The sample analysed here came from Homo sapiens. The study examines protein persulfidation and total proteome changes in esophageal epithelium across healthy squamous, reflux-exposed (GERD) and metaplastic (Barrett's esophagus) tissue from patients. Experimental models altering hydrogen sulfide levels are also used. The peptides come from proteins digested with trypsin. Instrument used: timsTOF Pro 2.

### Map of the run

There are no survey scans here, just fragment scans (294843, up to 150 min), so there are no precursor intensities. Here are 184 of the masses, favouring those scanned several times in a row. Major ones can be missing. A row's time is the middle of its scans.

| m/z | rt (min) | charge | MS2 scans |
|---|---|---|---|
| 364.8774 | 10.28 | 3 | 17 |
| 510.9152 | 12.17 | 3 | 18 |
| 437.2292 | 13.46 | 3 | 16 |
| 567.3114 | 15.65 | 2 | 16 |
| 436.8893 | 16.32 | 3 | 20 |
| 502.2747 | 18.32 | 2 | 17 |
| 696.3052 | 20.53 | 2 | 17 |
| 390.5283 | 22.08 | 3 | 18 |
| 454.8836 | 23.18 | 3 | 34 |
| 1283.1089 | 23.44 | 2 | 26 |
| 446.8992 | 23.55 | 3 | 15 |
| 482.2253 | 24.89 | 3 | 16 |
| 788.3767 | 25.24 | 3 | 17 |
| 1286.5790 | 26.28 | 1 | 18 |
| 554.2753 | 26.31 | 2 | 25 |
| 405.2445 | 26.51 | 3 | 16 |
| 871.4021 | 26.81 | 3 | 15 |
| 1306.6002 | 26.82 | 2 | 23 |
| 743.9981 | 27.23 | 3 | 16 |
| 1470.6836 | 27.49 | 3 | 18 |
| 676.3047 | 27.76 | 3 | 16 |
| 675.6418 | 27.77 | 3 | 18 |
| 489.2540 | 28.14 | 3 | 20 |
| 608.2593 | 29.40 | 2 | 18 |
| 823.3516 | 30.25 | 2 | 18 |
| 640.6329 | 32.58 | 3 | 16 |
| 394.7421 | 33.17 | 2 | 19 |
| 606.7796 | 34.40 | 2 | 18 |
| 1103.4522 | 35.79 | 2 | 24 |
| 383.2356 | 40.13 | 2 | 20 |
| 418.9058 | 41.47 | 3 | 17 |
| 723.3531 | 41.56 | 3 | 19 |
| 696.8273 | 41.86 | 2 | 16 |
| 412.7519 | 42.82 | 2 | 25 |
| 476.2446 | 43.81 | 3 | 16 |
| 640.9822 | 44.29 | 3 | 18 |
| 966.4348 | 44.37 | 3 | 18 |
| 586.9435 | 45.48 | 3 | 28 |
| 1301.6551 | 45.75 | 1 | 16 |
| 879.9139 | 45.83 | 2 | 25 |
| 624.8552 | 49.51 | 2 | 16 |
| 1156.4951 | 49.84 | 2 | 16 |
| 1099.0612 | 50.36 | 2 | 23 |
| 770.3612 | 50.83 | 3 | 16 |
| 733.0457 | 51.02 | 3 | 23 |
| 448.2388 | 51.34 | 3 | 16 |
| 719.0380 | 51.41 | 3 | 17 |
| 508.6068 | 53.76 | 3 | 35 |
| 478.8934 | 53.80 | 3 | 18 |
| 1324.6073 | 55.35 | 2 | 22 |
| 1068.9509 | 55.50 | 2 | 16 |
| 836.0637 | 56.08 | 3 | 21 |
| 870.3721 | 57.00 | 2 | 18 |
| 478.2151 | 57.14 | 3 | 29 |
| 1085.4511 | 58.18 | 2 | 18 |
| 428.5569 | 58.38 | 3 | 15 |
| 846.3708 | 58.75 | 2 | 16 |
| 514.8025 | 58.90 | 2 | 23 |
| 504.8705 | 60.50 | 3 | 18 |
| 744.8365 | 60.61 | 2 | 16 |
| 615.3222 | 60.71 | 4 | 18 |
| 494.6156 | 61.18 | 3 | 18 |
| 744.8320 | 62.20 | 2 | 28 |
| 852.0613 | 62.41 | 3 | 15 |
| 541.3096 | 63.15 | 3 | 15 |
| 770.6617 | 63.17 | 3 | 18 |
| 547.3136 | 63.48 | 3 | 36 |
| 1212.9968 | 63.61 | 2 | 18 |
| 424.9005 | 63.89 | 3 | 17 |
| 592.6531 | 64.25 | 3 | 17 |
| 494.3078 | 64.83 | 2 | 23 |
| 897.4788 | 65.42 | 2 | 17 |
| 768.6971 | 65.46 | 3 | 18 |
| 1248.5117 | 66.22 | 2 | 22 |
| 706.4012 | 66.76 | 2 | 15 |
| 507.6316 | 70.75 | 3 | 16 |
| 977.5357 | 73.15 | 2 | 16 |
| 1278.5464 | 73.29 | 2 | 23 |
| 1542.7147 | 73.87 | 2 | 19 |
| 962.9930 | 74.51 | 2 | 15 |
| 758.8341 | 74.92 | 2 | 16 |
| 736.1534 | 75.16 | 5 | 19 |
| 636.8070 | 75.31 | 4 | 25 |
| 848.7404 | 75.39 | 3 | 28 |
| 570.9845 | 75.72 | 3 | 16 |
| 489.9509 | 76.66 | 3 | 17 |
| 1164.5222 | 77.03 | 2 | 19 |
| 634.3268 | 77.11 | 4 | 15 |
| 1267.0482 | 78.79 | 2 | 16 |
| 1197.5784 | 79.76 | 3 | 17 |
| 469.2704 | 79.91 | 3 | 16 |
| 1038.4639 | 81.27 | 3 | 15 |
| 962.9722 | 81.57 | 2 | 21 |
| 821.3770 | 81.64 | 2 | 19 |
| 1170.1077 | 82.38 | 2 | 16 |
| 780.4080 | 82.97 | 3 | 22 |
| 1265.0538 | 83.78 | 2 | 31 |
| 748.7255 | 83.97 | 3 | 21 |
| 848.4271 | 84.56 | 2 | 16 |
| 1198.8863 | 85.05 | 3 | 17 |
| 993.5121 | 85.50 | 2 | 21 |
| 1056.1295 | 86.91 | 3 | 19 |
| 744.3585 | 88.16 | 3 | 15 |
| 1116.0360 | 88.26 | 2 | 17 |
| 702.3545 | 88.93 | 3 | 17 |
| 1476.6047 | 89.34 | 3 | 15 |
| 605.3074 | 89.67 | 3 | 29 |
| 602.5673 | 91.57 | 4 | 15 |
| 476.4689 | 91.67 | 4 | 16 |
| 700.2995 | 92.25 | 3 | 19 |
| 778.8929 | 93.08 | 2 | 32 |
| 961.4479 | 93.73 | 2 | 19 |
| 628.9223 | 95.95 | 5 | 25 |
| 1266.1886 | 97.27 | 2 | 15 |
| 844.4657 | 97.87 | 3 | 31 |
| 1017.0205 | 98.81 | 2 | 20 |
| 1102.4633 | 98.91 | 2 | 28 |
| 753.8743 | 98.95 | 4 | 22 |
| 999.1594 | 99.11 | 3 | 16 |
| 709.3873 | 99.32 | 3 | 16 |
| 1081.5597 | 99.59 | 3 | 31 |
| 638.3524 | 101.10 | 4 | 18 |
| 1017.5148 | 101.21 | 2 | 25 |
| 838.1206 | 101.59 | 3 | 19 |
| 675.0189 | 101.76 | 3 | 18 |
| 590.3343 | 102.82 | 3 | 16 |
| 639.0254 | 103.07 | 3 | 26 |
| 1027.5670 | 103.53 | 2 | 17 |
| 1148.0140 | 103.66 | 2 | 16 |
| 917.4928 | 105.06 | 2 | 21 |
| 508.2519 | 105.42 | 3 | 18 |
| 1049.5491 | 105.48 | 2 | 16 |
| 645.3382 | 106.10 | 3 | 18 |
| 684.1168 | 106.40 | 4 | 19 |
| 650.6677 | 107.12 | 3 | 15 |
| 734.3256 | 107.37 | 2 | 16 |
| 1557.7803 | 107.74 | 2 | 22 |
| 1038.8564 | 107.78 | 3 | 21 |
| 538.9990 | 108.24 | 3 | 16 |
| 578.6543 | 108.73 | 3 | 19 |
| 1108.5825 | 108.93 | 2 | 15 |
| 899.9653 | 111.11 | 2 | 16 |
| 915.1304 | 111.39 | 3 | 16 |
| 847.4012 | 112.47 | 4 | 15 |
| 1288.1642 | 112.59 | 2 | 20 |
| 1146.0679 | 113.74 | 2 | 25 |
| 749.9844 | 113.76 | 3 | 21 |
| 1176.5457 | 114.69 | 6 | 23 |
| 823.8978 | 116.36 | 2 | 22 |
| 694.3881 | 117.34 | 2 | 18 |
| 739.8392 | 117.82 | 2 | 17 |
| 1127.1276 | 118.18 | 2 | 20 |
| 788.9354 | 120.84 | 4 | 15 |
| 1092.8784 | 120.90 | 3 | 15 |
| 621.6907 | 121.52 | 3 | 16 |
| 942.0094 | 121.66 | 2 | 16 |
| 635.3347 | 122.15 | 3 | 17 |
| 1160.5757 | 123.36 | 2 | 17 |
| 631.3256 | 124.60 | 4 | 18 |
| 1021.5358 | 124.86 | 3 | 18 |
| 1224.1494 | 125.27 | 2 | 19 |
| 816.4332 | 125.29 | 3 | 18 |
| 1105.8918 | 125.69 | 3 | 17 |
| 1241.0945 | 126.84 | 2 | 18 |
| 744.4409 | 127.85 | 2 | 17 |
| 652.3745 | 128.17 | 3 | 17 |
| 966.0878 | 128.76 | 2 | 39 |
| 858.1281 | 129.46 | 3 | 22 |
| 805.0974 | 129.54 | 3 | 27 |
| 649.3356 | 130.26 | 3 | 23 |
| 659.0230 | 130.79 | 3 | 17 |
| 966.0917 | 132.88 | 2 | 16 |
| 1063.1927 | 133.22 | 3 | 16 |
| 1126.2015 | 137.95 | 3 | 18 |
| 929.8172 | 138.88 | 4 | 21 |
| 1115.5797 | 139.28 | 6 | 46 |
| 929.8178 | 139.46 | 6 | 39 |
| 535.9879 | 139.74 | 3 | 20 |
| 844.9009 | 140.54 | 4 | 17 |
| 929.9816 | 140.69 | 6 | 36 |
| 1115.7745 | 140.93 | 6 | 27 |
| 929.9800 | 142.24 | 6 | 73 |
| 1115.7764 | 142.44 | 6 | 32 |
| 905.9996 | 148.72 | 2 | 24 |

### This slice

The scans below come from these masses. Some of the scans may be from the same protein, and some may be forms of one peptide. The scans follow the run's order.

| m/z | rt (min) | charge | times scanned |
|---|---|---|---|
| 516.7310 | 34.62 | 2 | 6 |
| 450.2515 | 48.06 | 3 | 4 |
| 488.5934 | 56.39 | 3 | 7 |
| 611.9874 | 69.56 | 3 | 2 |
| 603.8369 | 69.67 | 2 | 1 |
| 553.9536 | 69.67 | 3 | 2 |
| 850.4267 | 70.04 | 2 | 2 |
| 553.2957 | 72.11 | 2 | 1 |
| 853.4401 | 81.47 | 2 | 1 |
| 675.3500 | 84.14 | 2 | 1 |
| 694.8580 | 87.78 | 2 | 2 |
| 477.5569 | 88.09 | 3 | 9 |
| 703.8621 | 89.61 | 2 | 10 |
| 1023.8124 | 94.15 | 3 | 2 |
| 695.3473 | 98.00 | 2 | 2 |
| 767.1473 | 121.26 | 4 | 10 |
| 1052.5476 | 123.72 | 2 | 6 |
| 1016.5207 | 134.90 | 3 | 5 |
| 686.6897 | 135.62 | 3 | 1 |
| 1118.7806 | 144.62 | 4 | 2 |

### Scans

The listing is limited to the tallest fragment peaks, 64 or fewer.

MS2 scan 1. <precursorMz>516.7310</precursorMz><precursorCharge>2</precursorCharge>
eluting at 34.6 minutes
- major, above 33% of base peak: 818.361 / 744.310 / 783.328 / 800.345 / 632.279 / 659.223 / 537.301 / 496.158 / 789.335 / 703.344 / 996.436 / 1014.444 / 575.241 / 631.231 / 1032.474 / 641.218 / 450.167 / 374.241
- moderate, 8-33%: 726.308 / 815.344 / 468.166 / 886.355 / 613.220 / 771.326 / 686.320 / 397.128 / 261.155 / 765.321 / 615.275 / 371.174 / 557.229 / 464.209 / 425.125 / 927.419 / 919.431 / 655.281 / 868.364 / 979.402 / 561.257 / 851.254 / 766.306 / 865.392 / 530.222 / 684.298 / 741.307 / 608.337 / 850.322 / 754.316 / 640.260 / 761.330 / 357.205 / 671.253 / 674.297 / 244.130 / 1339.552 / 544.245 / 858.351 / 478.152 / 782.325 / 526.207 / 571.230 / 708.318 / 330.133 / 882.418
Fragment matches: no ion series assigned
Rank 1: no reliable match

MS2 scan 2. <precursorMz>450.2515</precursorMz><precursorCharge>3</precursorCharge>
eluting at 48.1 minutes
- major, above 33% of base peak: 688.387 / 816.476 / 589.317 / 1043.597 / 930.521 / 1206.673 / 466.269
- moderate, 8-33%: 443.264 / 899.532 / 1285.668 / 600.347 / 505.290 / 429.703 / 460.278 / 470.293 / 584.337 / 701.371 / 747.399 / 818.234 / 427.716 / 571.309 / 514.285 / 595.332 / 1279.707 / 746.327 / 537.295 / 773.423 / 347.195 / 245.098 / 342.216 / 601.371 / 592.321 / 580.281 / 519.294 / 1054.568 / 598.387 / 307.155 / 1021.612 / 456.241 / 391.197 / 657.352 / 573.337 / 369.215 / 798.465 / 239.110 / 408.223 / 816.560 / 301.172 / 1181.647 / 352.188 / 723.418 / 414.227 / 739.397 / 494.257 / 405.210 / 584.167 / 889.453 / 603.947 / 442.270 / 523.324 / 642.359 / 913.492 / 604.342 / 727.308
Fragment matches:
347.195 y3
460.278 y4
589.317 y5
688.387 y6
816.476 y7
930.521 y8
1043.597 y9
1206.673 y10
442.270 y4-H2O
571.309 y5-H2O
798.465 y7-H2O
913.492 y8-NH3
595.332 y10-NH3²⁺
391.197 YLN internal
470.293 KVEL internal
519.294 YLNK internal
Rank 1: AAYLNKVELEAK - confident

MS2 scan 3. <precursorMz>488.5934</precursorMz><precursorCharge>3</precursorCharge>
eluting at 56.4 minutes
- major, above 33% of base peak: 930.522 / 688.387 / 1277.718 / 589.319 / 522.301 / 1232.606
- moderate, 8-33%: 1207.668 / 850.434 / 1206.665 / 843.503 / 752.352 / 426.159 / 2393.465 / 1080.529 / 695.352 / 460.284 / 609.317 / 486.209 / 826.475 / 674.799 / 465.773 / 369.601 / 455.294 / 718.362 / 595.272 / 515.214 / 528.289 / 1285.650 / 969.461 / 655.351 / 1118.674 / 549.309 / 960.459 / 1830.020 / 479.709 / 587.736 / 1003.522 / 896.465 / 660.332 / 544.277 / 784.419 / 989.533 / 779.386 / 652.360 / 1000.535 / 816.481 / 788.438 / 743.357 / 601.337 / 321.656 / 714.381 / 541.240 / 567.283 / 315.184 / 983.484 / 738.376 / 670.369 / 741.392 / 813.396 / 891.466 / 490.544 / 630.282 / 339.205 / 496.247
Against scan 2, the neutral mass is about 115.03 Da heavier. The peaks in common include scan 2's y4, y5, y6, y7, y8 and y10.
Fragment matches:
460.284 y4
589.319 y5
688.387 y6
816.481 y7
930.522 y8
465.773 y8²⁺
522.301 y9²⁺
1206.665 y10
1277.718 y11
670.369 y6-H2O
630.282 b6-H2O
455.294 LNKV internal
1207.668 y10 13C
Rank 1: DAAYLNKVELEAK - confident

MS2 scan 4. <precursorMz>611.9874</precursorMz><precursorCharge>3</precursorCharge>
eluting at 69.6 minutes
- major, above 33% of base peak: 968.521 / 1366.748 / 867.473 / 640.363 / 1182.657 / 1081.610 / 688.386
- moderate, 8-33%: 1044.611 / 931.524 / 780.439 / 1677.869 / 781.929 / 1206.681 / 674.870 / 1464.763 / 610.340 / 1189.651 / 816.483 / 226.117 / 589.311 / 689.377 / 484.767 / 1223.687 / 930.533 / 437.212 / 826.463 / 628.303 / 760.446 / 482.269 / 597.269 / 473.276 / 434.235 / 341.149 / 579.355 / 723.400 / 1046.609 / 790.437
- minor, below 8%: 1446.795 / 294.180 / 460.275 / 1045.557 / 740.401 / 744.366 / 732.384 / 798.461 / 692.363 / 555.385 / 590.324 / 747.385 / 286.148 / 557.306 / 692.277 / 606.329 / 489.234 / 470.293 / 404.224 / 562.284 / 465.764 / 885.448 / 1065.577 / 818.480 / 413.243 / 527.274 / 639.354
Relative to scan 3, this peptide measures about 370.18 Da heavier. Recurring here: scan 3's y4, y5, y6, y7, y8, y8²⁺ and y10.
Fragment matches:
460.275 y4
589.311 y5
688.386 y6
816.483 y7
930.533 y8
465.764 y8²⁺
1206.681 y10
639.354 y11²⁺
674.870 y12²⁺
732.384 y13²⁺
781.929 y14²⁺
1677.869 y15
628.303 b6
798.461 y7-H2O
1189.651 y10-NH3
470.293 KVEL internal
Rank 1: K[Formyl]DVDAAYLNKVELEAK - probable

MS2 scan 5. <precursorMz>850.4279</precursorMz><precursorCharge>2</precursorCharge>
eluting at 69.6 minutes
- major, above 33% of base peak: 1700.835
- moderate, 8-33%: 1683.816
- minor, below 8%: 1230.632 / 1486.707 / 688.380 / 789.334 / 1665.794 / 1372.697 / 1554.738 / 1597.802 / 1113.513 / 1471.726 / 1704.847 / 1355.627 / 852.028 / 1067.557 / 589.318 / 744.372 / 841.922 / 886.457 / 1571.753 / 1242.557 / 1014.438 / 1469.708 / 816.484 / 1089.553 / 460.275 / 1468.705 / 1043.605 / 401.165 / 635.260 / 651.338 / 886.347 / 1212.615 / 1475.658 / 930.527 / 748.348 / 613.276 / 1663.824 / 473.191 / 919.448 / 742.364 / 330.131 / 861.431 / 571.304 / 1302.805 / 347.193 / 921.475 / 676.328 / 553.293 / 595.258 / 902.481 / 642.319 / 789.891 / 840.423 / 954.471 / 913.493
Fragment matches: no ion series assigned
Rank 1: no confident match

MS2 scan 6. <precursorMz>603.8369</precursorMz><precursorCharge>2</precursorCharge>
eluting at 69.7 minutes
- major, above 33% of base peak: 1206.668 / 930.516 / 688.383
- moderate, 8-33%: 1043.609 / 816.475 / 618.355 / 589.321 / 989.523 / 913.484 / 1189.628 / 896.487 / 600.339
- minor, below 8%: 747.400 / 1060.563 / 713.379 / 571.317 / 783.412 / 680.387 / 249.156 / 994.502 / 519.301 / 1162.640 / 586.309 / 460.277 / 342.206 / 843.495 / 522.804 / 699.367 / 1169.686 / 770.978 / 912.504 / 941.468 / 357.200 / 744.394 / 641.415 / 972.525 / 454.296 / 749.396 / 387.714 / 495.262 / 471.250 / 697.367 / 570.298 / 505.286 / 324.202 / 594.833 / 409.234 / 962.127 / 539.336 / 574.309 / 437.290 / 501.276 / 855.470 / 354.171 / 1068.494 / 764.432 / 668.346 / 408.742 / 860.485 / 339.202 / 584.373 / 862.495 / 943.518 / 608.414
Compared with scan 2, the neutral mass is about 142.07 Da lighter. The peaks in common include that scan's y4, y5, y6, y7, y8 and y9.
Fragment matches:
460.277 y4
589.321 y5
688.383 y6
816.475 y7
408.742 y7²⁺
930.516 y8
1043.609 y9
519.301 b4
618.355 b5
747.400 b6
860.485 b7
989.523 b8
495.262 b8²⁺
1060.563 b9
571.317 y5-H2O
912.504 y8-H2O
913.484 y8-NH3
501.276 b4-H2O
600.339 b5-H2O
249.156 a2
594.833 p-H2O²⁺
1206.668 p
471.250 NKVE internal
Rank 1: YLNKVELEAK - confident

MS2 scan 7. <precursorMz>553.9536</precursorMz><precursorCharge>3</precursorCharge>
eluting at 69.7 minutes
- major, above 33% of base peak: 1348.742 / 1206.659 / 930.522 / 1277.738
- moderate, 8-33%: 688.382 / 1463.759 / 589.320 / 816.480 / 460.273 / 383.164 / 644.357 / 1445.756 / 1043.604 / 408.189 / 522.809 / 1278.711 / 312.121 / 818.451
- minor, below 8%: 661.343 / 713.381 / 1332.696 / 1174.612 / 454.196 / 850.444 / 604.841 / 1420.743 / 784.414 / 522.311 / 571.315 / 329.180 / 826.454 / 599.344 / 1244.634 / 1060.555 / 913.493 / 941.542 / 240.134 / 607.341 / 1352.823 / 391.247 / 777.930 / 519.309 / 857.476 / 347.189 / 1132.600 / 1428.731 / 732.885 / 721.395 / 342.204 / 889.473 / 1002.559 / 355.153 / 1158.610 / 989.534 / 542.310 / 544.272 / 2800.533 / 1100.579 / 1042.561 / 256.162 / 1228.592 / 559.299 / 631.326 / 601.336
Compared with scan 3, the neutral mass is about 196.08 Da heavier. Recurring here: that scan's y4, y5, y6, y7, y8, y9²⁺ and y10.
Fragment matches:
347.189 y3
460.273 y4
589.320 y5
688.382 y6
816.480 y7
930.522 y8
1043.604 y9
522.311 y9²⁺
1206.659 y10
1348.742 y12
1445.756 y13
312.121 b3
454.196 b5
329.180 y3-H2O
571.315 y5-H2O
913.493 y8-NH3
1428.731 y13-NH3
342.204 VEL internal
Rank 1: DVD[Dehydrated]AAYLNKVELEAK - possible; else D[Dehydrated]VDAAYLNKVELEAK - unlikely
The peaks do not settle the modification site.

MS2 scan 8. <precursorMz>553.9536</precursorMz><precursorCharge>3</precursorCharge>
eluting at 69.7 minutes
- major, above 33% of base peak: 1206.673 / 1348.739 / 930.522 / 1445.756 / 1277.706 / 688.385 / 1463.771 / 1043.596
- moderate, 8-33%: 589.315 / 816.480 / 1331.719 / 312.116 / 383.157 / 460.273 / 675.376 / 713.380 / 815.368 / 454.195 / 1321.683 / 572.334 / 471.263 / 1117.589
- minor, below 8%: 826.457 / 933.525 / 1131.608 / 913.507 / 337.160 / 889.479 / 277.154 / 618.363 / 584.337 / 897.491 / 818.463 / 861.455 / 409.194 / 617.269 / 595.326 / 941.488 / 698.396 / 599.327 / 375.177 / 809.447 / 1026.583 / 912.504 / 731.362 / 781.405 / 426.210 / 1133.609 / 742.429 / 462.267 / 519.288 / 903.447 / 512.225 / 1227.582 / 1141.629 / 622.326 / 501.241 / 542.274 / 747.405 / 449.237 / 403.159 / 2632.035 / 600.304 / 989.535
Compared with scan 3, the neutral mass is about 196.08 Da heavier. Recurring here: that scan's y4, y5, y6, y7, y8, y10 and y11.
Fragment matches:
460.273 y4
589.315 y5
688.385 y6
816.480 y7
930.522 y8
1043.596 y9
1206.673 y10
1277.706 y11
1348.739 y12
1463.771 y13
312.116 b3
383.157 b4
454.195 b5
912.504 y8-H2O
913.507 y8-NH3
1026.583 y9-NH3
595.326 y10-NH3²⁺
1331.719 y12-NH3
1445.756 y13-H2O
277.154 YL internal
519.288 YLNK internal
Rank 1: D[Dehydrated]VDAAYLNKVELEAK - possible; else DVD[Dehydrated]AAYLNKVELEAK - unlikely
The peaks do not settle the modification site.

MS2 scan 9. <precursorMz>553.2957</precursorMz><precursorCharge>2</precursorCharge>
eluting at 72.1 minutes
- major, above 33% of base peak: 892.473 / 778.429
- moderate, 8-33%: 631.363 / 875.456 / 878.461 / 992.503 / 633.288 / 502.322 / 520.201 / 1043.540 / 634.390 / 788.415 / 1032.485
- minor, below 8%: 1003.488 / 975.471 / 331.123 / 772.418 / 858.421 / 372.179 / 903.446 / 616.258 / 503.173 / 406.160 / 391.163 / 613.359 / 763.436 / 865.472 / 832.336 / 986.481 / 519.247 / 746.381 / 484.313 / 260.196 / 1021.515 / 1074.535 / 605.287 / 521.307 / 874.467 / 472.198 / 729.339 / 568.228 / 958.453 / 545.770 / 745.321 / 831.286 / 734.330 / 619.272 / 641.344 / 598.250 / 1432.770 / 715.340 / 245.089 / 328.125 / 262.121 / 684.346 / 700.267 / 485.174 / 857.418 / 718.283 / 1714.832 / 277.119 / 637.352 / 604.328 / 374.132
Fragment matches:
260.196 y2
521.307 y4
634.390 y5
763.436 y6
878.461 y7
992.503 y8
472.198 b4
975.471 y8-NH3
Rank 1: LNDEINFLK - probable

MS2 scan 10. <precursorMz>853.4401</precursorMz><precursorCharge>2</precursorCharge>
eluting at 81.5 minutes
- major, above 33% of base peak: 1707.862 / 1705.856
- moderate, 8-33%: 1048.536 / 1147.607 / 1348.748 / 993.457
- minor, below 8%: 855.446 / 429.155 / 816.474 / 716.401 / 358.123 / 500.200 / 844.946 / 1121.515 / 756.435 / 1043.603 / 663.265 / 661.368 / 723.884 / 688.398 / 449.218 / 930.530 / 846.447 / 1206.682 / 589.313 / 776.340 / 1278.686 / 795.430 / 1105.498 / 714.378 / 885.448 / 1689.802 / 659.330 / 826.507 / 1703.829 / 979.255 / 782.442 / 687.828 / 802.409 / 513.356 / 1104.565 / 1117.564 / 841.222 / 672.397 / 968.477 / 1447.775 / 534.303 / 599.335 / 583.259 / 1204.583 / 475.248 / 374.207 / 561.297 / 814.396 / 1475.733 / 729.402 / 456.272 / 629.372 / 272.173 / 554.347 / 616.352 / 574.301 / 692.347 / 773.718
Relative to scan 4, the neutral mass is about 128.07 Da lighter. Recurring here: scan 4's y5, y6, y7, y8 and y10.
Fragment matches:
589.313 y5
688.398 y6
816.474 y7
930.530 y8
1043.603 y9
1206.682 y10
1348.748 y12
358.123 b3
429.155 b4
500.200 b5
663.265 b6
776.340 b7
1117.564 b10
723.884 y13-NH3²⁺
1705.856 p
Rank 1: [Formyl]-DVDAAYLNKVELEAK - likely

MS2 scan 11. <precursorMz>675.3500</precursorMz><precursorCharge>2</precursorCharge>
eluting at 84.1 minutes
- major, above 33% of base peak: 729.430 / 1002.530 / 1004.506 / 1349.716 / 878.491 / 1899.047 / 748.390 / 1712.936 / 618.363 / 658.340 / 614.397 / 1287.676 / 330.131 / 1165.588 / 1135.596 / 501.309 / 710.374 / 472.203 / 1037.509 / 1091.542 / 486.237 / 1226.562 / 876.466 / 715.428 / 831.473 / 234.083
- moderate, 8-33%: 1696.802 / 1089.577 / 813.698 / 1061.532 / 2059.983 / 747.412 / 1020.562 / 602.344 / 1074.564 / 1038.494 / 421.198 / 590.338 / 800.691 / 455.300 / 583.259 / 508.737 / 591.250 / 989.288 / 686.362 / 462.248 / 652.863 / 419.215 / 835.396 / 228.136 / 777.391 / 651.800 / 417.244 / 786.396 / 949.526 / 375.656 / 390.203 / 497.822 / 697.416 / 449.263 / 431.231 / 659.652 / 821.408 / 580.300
Fragment matches:
602.344 y5
715.428 y6
878.491 y7
949.526 y8
1020.562 y9
1135.596 y10
330.131 b3
472.203 b5
697.416 y6-H2O
431.231 y7-NH3²⁺
Rank 1: DVDAAYLNKVEL - confident

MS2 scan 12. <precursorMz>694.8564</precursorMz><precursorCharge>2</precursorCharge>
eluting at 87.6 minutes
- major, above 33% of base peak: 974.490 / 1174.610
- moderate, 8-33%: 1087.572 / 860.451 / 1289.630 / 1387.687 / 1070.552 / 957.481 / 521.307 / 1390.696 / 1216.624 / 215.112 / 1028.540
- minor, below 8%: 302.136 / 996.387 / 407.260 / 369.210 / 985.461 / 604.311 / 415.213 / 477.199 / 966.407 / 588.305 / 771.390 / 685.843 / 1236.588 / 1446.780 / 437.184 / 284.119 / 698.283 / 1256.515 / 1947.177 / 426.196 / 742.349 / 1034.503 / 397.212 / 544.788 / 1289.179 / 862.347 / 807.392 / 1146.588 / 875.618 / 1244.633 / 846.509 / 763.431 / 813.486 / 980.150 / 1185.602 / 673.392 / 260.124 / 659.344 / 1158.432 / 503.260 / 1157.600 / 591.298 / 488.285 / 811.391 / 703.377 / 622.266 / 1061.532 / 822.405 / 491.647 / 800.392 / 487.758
Fragment matches:
407.260 y3
521.307 y4
763.431 y6
860.451 y7
974.490 y8
487.758 y8²⁺
1087.572 y9
1174.610 y10
1289.630 y11
302.136 b3
415.213 b4
957.481 y8-NH3
1070.552 y9-NH3
1157.600 y10-NH3
284.119 b3-H2O
397.212 b4-H2O
685.843 p-H2O²⁺
488.285 INFL internal
Rank 1: VDSLND[Dehydrated]EINFLK - probable

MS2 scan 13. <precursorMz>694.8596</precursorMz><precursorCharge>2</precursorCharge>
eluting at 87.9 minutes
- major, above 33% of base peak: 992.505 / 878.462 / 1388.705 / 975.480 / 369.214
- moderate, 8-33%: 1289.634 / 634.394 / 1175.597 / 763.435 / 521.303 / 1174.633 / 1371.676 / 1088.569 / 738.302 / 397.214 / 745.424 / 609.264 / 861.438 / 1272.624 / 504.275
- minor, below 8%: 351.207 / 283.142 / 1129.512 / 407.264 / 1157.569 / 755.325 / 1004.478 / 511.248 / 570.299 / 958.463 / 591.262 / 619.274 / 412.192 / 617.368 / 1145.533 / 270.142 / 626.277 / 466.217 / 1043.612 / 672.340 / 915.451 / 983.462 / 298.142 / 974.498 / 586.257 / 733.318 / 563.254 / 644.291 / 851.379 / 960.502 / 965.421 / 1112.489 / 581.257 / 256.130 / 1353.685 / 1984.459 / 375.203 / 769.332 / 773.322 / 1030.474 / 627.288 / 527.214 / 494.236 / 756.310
Same precursor as scan 12 and at about the same time. A modification may sit on another residue here, which would move the fragments between the two sites. Shared peaks include that scan's y3, y4, y6 and y11.
Fragment matches:
407.264 y3
521.303 y4
634.394 y5
763.435 y6
878.462 y7
992.505 y8
1289.634 y11
397.214 b4
511.248 b5
626.277 b6
755.325 b7
1129.512 b10
504.275 y4-NH3
617.368 y5-NH3
745.424 y6-H2O
861.438 y7-NH3
974.498 y8-H2O
975.480 y8-NH3
1088.569 y9-NH3
1175.597 y10-NH3
1272.624 y11-NH3
738.302 b7-NH3
851.379 b8-NH3
965.421 b9-NH3
1112.489 b10-NH3
256.130 a3
369.214 a4
1388.705 p
298.142 D[Dehydrated]SL internal
375.203 INF internal
Rank 1: VD[Dehydrated]SLNDEINFLK - possible; else VDS[Dehydrated]LNDEINFLK - unlikely
The peaks do not settle the modification site.

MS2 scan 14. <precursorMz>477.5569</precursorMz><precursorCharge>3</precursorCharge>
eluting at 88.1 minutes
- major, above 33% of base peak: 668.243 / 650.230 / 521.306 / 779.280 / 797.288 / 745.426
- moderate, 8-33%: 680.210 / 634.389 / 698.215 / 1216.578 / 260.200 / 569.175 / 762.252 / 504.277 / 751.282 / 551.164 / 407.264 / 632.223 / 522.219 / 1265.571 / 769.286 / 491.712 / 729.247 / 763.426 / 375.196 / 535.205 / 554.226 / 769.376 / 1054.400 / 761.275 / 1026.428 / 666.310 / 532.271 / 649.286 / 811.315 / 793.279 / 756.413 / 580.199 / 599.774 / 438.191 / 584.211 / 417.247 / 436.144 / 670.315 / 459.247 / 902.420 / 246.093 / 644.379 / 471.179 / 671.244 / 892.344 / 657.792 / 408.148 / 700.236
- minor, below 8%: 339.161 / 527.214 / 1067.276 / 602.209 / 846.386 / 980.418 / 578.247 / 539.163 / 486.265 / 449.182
Relative to scan 12, this peptide measures about 41.95 Da heavier. Recurring here: that scan's y3, y4 and y6. Moved by the same mass: that scan's y7 to 902.420, y10 to 1216.578.
Fragment matches:
260.200 y2
407.264 y3
521.306 y4
634.389 y5
763.426 y6
902.420 y7
1216.578 y10
666.310 y11²⁺
668.243 b6
797.288 b7
504.277 y4-NH3
745.426 y6-H2O
657.792 y11-NH3²⁺
650.230 b6-H2O
779.280 b7-H2O
Rank 1: VDSLNDEINFLK + an aluminium ion in place of three protons (+23.958 Da) (site open) - probable

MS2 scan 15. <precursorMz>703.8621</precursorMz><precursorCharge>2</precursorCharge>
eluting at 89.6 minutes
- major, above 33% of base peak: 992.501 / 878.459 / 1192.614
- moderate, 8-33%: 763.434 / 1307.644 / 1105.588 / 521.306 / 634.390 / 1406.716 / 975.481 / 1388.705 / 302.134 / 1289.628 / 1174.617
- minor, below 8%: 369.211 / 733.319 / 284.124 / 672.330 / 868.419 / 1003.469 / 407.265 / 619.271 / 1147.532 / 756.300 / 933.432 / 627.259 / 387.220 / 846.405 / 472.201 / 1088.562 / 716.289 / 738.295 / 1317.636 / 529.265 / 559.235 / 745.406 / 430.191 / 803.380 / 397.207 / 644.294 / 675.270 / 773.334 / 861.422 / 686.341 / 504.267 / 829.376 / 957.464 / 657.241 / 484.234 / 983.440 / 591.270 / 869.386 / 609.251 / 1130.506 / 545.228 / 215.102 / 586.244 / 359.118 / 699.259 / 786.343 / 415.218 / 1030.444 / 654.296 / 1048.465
Relative to scan 12, this peptide measures about 18.01 Da heavier. The peaks in common include scan 12's b3, b4, y3, y4 and y6. Moved by the same mass: scan 12's y7 to 878.459, y8 to 992.501, y9 to 1105.588, y10 to 1192.614, y11 to 1307.644.
Fragment matches:
407.265 y3
521.306 y4
634.390 y5
763.434 y6
878.459 y7
992.501 y8
1105.588 y9
1192.614 y10
1307.644 y11
215.102 b2
302.134 b3
415.218 b4
529.265 b5
644.294 b6
773.334 b7
1147.532 b10
975.481 y8-NH3
1088.562 y9-NH3
1174.617 y10-H2O
1289.628 y11-H2O
284.124 b3-H2O
397.207 b4-H2O
627.259 b6-NH3
756.300 b7-NH3
869.386 b8-NH3
1130.506 b10-NH3
387.220 a4
1406.716 p
359.118 NDE internal
430.191 DSLN internal
472.201 LNDE internal
Rank 1: VDSLNDEINFLK - confident

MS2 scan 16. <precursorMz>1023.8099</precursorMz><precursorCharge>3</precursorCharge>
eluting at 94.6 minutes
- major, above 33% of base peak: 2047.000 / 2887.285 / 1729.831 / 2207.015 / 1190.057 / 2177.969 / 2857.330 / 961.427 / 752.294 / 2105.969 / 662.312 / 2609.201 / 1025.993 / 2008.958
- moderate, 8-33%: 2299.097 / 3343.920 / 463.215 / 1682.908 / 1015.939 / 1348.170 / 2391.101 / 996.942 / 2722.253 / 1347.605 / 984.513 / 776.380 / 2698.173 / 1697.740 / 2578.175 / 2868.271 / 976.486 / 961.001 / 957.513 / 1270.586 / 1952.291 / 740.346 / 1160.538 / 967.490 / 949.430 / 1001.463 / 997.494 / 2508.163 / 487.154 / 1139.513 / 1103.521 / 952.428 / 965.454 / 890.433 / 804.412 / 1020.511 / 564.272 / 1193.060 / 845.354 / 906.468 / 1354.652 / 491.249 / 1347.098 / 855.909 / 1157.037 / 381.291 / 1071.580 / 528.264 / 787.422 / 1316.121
Fragment matches:
949.430 y8
952.428 y17²⁺
1190.057 y21²⁺
2508.163 y22
1347.605 y24²⁺
491.249 b4
804.412 b7
Rank 1: VLYDAELSQM[Oxidation]QTHVSDTSVVLSMDNNR[Deamidated] - unlikely; else VLYDAELSQMQ[Deamidated]THVSDTSVVLSM[Oxidation]DNNR - unlikely
The peaks do not settle the modification site.

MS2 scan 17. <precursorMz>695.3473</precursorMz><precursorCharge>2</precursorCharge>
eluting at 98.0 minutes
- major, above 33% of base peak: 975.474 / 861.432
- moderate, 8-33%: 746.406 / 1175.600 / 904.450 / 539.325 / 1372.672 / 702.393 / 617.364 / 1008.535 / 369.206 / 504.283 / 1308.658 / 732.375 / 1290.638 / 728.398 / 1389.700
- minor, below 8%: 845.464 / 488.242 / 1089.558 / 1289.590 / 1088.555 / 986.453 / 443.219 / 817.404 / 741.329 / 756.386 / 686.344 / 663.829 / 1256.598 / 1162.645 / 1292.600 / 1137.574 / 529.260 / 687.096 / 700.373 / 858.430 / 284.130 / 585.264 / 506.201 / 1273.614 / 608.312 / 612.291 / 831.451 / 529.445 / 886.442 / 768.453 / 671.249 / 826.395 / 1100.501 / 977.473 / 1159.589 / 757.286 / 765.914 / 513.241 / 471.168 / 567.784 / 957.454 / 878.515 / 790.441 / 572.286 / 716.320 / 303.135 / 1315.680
Relative to scan 15, this peptide measures about 17.03 Da lighter. Shared peaks include that scan's b5. Moved by the same mass: that scan's y4 to 504.283, y5 to 617.364, y6 to 746.406, y7 to 861.432, y8 to 975.474.
Fragment matches:
504.283 y4
617.364 y5
746.406 y6
861.432 y7
975.474 y8
488.242 y8²⁺
1088.555 y9
1175.600 y10
529.260 b5
728.398 y6-H2O
686.344 p-H2O²⁺
1089.558 y9 13C
Rank 1: VDSLNDEIN[Ammonia-loss]FLK - likely

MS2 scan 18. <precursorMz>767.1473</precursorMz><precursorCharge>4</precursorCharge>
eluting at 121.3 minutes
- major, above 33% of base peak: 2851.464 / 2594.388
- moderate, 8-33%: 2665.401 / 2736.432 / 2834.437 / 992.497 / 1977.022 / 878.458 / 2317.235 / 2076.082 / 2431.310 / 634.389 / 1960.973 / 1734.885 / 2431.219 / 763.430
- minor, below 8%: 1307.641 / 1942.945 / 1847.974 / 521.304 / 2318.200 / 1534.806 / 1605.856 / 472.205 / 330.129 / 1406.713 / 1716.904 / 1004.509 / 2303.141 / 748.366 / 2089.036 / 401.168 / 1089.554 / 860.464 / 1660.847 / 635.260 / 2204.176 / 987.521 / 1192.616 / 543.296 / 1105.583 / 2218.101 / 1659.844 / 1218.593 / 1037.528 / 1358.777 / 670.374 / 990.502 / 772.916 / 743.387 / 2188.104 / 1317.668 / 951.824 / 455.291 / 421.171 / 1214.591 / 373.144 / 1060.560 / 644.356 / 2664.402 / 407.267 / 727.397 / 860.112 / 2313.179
Against scan 15, the neutral mass is about 1658.85 Da heavier. The peaks in common include scan 15's y4, y5, y6, y7, y8, y9, y10 and y11. Shifted by that mass: that scan's b3 to 1960.973 (b18 here), b5 to 2188.104 (b20 here), b6 to 2303.141 (b21 here).
Fragment matches:
407.267 y3
521.304 y4
634.389 y5
763.430 y6
878.458 y7
992.497 y8
1105.583 y9
1192.616 y10
1307.641 y11
1406.713 y12
1534.806 y13
1605.856 y14
1734.885 y15
1847.974 y16
1977.022 y17
2076.082 y18
2204.176 y19
2318.200 y20
2431.310 y21
2594.388 y22
2665.401 y23
2736.432 y24
2851.464 y25
330.129 b3
401.168 b4
472.205 b5
635.260 b6
990.502 b9
1089.554 b10
1218.593 b11
1659.844 b15
1960.973 b18
1037.528 b19²⁺
2188.104 b20
2303.141 b21
860.464 y7-H2O
1716.904 y15-H2O
2834.437 y25-NH3
1942.945 b18-H2O
421.171 DAAY internal
1660.847 b15 13C
Rank 1: DVDAAYLNKVELEAKVDSLNDEINFLK - confident

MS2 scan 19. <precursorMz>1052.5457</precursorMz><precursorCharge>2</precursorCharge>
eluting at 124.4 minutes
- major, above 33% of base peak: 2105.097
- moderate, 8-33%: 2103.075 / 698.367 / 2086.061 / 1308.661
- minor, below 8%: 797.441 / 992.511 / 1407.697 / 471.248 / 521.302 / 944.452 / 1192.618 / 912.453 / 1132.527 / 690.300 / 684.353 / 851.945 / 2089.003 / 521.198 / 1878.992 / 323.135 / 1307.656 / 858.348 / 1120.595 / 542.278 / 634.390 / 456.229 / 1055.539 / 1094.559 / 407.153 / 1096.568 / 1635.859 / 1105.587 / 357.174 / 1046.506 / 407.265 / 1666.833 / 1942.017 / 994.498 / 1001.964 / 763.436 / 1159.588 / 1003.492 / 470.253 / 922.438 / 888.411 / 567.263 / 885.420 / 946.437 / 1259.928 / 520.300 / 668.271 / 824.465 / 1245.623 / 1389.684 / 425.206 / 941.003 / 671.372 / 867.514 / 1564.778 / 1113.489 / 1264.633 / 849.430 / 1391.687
Relative to scan 15, this peptide measures about 697.37 Da heavier. Recurring here: that scan's y3, y4, y5, y6, y8, y9, y10 and y11. Shifted by that mass: scan 15's b2 to 912.453 (b8 here).
Fragment matches:
407.265 y3
521.302 y4
634.390 y5
763.436 y6
992.511 y8
1105.587 y9
1192.618 y10
1307.656 y11
471.248 b4
542.278 b5
698.367 b6
797.441 b7
912.453 b8
849.430 b15²⁺
1389.684 y12-NH3
994.498 y17-NH3²⁺
1094.559 b10-H2O
Rank 1: VELEAK[Formyl]VDSLNDEINFLK - probable

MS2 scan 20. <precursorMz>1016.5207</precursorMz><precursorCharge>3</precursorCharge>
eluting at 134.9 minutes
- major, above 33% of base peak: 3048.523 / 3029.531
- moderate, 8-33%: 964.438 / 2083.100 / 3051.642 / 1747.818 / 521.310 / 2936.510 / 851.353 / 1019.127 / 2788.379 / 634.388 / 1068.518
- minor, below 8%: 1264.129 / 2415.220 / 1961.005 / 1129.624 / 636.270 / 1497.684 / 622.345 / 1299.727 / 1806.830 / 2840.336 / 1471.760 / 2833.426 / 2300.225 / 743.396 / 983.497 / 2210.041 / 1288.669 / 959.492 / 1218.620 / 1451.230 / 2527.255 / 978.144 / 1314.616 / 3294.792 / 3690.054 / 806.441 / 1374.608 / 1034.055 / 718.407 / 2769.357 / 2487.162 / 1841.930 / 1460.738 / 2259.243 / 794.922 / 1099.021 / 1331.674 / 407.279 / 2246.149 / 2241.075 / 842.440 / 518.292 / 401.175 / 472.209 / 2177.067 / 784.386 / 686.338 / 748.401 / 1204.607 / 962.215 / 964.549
Fragment matches:
521.310 y4
634.388 y5
2300.225 y20
1288.669 y22²⁺
2833.426 y25
472.209 b5
1218.620 b11
1331.674 b12
1460.738 b13
1961.005 b18
2527.255 b23
1264.129 b23²⁺
2788.379 b25
1451.230 b26²⁺
842.440 y7-H2O
686.338 y12-NH3²⁺
Rank 1: DVDAAYLNKVELEAKVDSLND[Dehydrated]EINFLK - unlikely; else DVDAAYLNKVELEAKVDSLNDE[Dehydrated]INFLK - unlikely
The peaks do not settle the modification site.

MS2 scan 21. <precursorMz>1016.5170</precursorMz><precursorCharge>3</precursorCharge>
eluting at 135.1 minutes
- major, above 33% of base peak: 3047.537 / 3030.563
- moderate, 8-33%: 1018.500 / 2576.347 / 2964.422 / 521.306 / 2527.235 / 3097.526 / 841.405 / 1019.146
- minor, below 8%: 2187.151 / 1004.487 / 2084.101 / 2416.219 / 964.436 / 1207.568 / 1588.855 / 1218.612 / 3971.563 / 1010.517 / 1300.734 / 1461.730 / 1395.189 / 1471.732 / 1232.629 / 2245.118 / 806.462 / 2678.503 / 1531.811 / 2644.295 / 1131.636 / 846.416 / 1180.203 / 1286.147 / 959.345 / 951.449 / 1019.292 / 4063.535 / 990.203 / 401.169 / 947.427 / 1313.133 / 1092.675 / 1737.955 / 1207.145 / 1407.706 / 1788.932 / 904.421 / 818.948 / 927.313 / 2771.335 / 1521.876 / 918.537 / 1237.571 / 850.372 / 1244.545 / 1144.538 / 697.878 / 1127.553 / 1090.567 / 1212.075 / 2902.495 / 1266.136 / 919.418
Fragment matches: no ion series assigned
Rank 1: no confident match

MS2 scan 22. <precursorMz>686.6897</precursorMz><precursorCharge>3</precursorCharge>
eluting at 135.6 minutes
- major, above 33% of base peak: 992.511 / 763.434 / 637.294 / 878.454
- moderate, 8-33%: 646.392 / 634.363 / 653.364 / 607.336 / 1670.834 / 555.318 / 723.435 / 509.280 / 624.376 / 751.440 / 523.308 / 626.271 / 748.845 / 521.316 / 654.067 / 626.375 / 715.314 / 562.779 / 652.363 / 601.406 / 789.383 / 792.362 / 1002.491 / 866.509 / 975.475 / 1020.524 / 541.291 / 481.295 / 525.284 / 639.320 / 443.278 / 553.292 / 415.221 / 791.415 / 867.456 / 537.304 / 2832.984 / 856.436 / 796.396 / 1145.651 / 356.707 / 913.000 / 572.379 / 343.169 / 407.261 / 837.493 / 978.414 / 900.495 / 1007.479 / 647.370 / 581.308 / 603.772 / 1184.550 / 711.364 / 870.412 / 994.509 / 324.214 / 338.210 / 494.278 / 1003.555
Fragment matches: no ion series assigned
Rank 1: no peptide assigned

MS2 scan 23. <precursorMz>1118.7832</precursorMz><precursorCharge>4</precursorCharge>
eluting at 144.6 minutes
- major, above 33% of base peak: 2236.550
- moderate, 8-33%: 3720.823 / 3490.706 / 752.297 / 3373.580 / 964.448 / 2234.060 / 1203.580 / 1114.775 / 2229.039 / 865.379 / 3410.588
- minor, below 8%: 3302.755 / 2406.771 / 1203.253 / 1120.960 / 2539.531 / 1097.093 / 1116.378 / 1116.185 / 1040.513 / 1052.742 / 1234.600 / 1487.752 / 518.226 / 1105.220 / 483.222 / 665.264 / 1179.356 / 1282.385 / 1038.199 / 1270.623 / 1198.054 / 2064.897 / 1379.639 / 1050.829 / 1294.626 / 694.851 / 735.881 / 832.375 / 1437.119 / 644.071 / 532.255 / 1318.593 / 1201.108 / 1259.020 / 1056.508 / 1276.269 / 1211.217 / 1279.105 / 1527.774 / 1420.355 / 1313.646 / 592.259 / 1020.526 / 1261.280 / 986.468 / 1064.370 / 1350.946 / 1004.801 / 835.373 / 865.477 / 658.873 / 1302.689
Fragment matches:
518.226 y4
665.264 y5
752.297 y6
865.379 y7
964.448 y8
532.255 y9²⁺
694.851 b12²⁺
1487.752 b13
1203.253 b32³⁺
3720.823 b33
735.881 b13-NH3²⁺
3490.706 b31-H2O
2236.550 p²⁺
1203.580 b32³⁺ 13C
Rank 1: VDSLNDEINFLKVLYDAELSQM[Oxidation]QTHVSDTSVVLSM[Oxidation]DNNR - possible

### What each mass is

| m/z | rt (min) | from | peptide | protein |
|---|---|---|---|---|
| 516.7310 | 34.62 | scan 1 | unknown | - |
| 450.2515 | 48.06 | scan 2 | AAYLNKVELEAK | KRT4 (or a close relative), a contaminant |
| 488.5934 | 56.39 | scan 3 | DAAYLNKVELEAK | KRT4 (or a close relative), a contaminant |
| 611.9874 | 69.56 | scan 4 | K[Formyl]DVDAAYLNKVELEAK | KRT4 (or a close relative), a contaminant |
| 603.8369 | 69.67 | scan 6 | YLNKVELEAK | KRT4 (or a close relative), a contaminant |
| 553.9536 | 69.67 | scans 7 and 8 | DVD[Dehydrated]AAYLNKVELEAK (site uncertain) | KRT4 (or a close relative), a contaminant |
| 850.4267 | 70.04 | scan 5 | unknown | - |
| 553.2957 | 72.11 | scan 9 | LNDEINFLK | KRT4 (or a close relative), a contaminant |
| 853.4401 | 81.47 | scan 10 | [Formyl]-DVDAAYLNKVELEAK (uncertain) | KRT4 (or a close relative), a contaminant, if the peptide is right |
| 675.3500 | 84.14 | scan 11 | DVDAAYLNKVEL | KRT4 (or a close relative), a contaminant |
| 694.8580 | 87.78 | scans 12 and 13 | VDSLND[Dehydrated]EINFLK | KRT4 (or a close relative), a contaminant |
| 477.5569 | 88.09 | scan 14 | VDSLNDEINFLK + an aluminium ion in place of three protons (+23.958 Da) (site open) | KRT4 (or a close relative), a contaminant |
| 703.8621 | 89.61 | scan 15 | VDSLNDEINFLK | KRT4 (or a close relative), a contaminant |
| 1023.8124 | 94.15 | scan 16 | VLYDAELSQM[Oxidation]QTHVSDTSVVLSMDNNR[Deamidated] (only a guess) | KRT4 (or a close relative), a contaminant, if the peptide is right |
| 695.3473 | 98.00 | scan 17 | VDSLNDEIN[Ammonia-loss]FLK (uncertain) | KRT4 (or a close relative), a contaminant, if the peptide is right |
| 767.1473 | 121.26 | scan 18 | DVDAAYLNKVELEAKVDSLNDEINFLK | KRT4 (or a close relative), a contaminant |
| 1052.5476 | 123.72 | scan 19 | VELEAK[Formyl]VDSLNDEINFLK | KRT4 (or a close relative), a contaminant |
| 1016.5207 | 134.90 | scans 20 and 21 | DVDAAYLNKVELEAKVDSLND[Dehydrated]EINFLK (only a guess) | KRT4 (or a close relative), a contaminant, if the peptide is right |
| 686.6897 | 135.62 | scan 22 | unknown | - |
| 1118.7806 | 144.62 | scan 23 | VDSLNDEINFLKVLYDAELSQM[Oxidation]QTHVSDTSVVLSM[Oxidation]DNNR (uncertain) | KRT4 (or a close relative), a contaminant, if the peptide is right |

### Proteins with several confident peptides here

- Scans 2, 3, 4, 6, 7, 8, 9, 11, 12, 13, 14, 15, 18 and 19: 10 peptides of Keratin, type II cytoskeletal 4 (KRT4, P19013), a common contaminant. These scans cover residues 246-273 of its 520 residues. Scans 10, 16, 17, 20 and 23 may belong here too.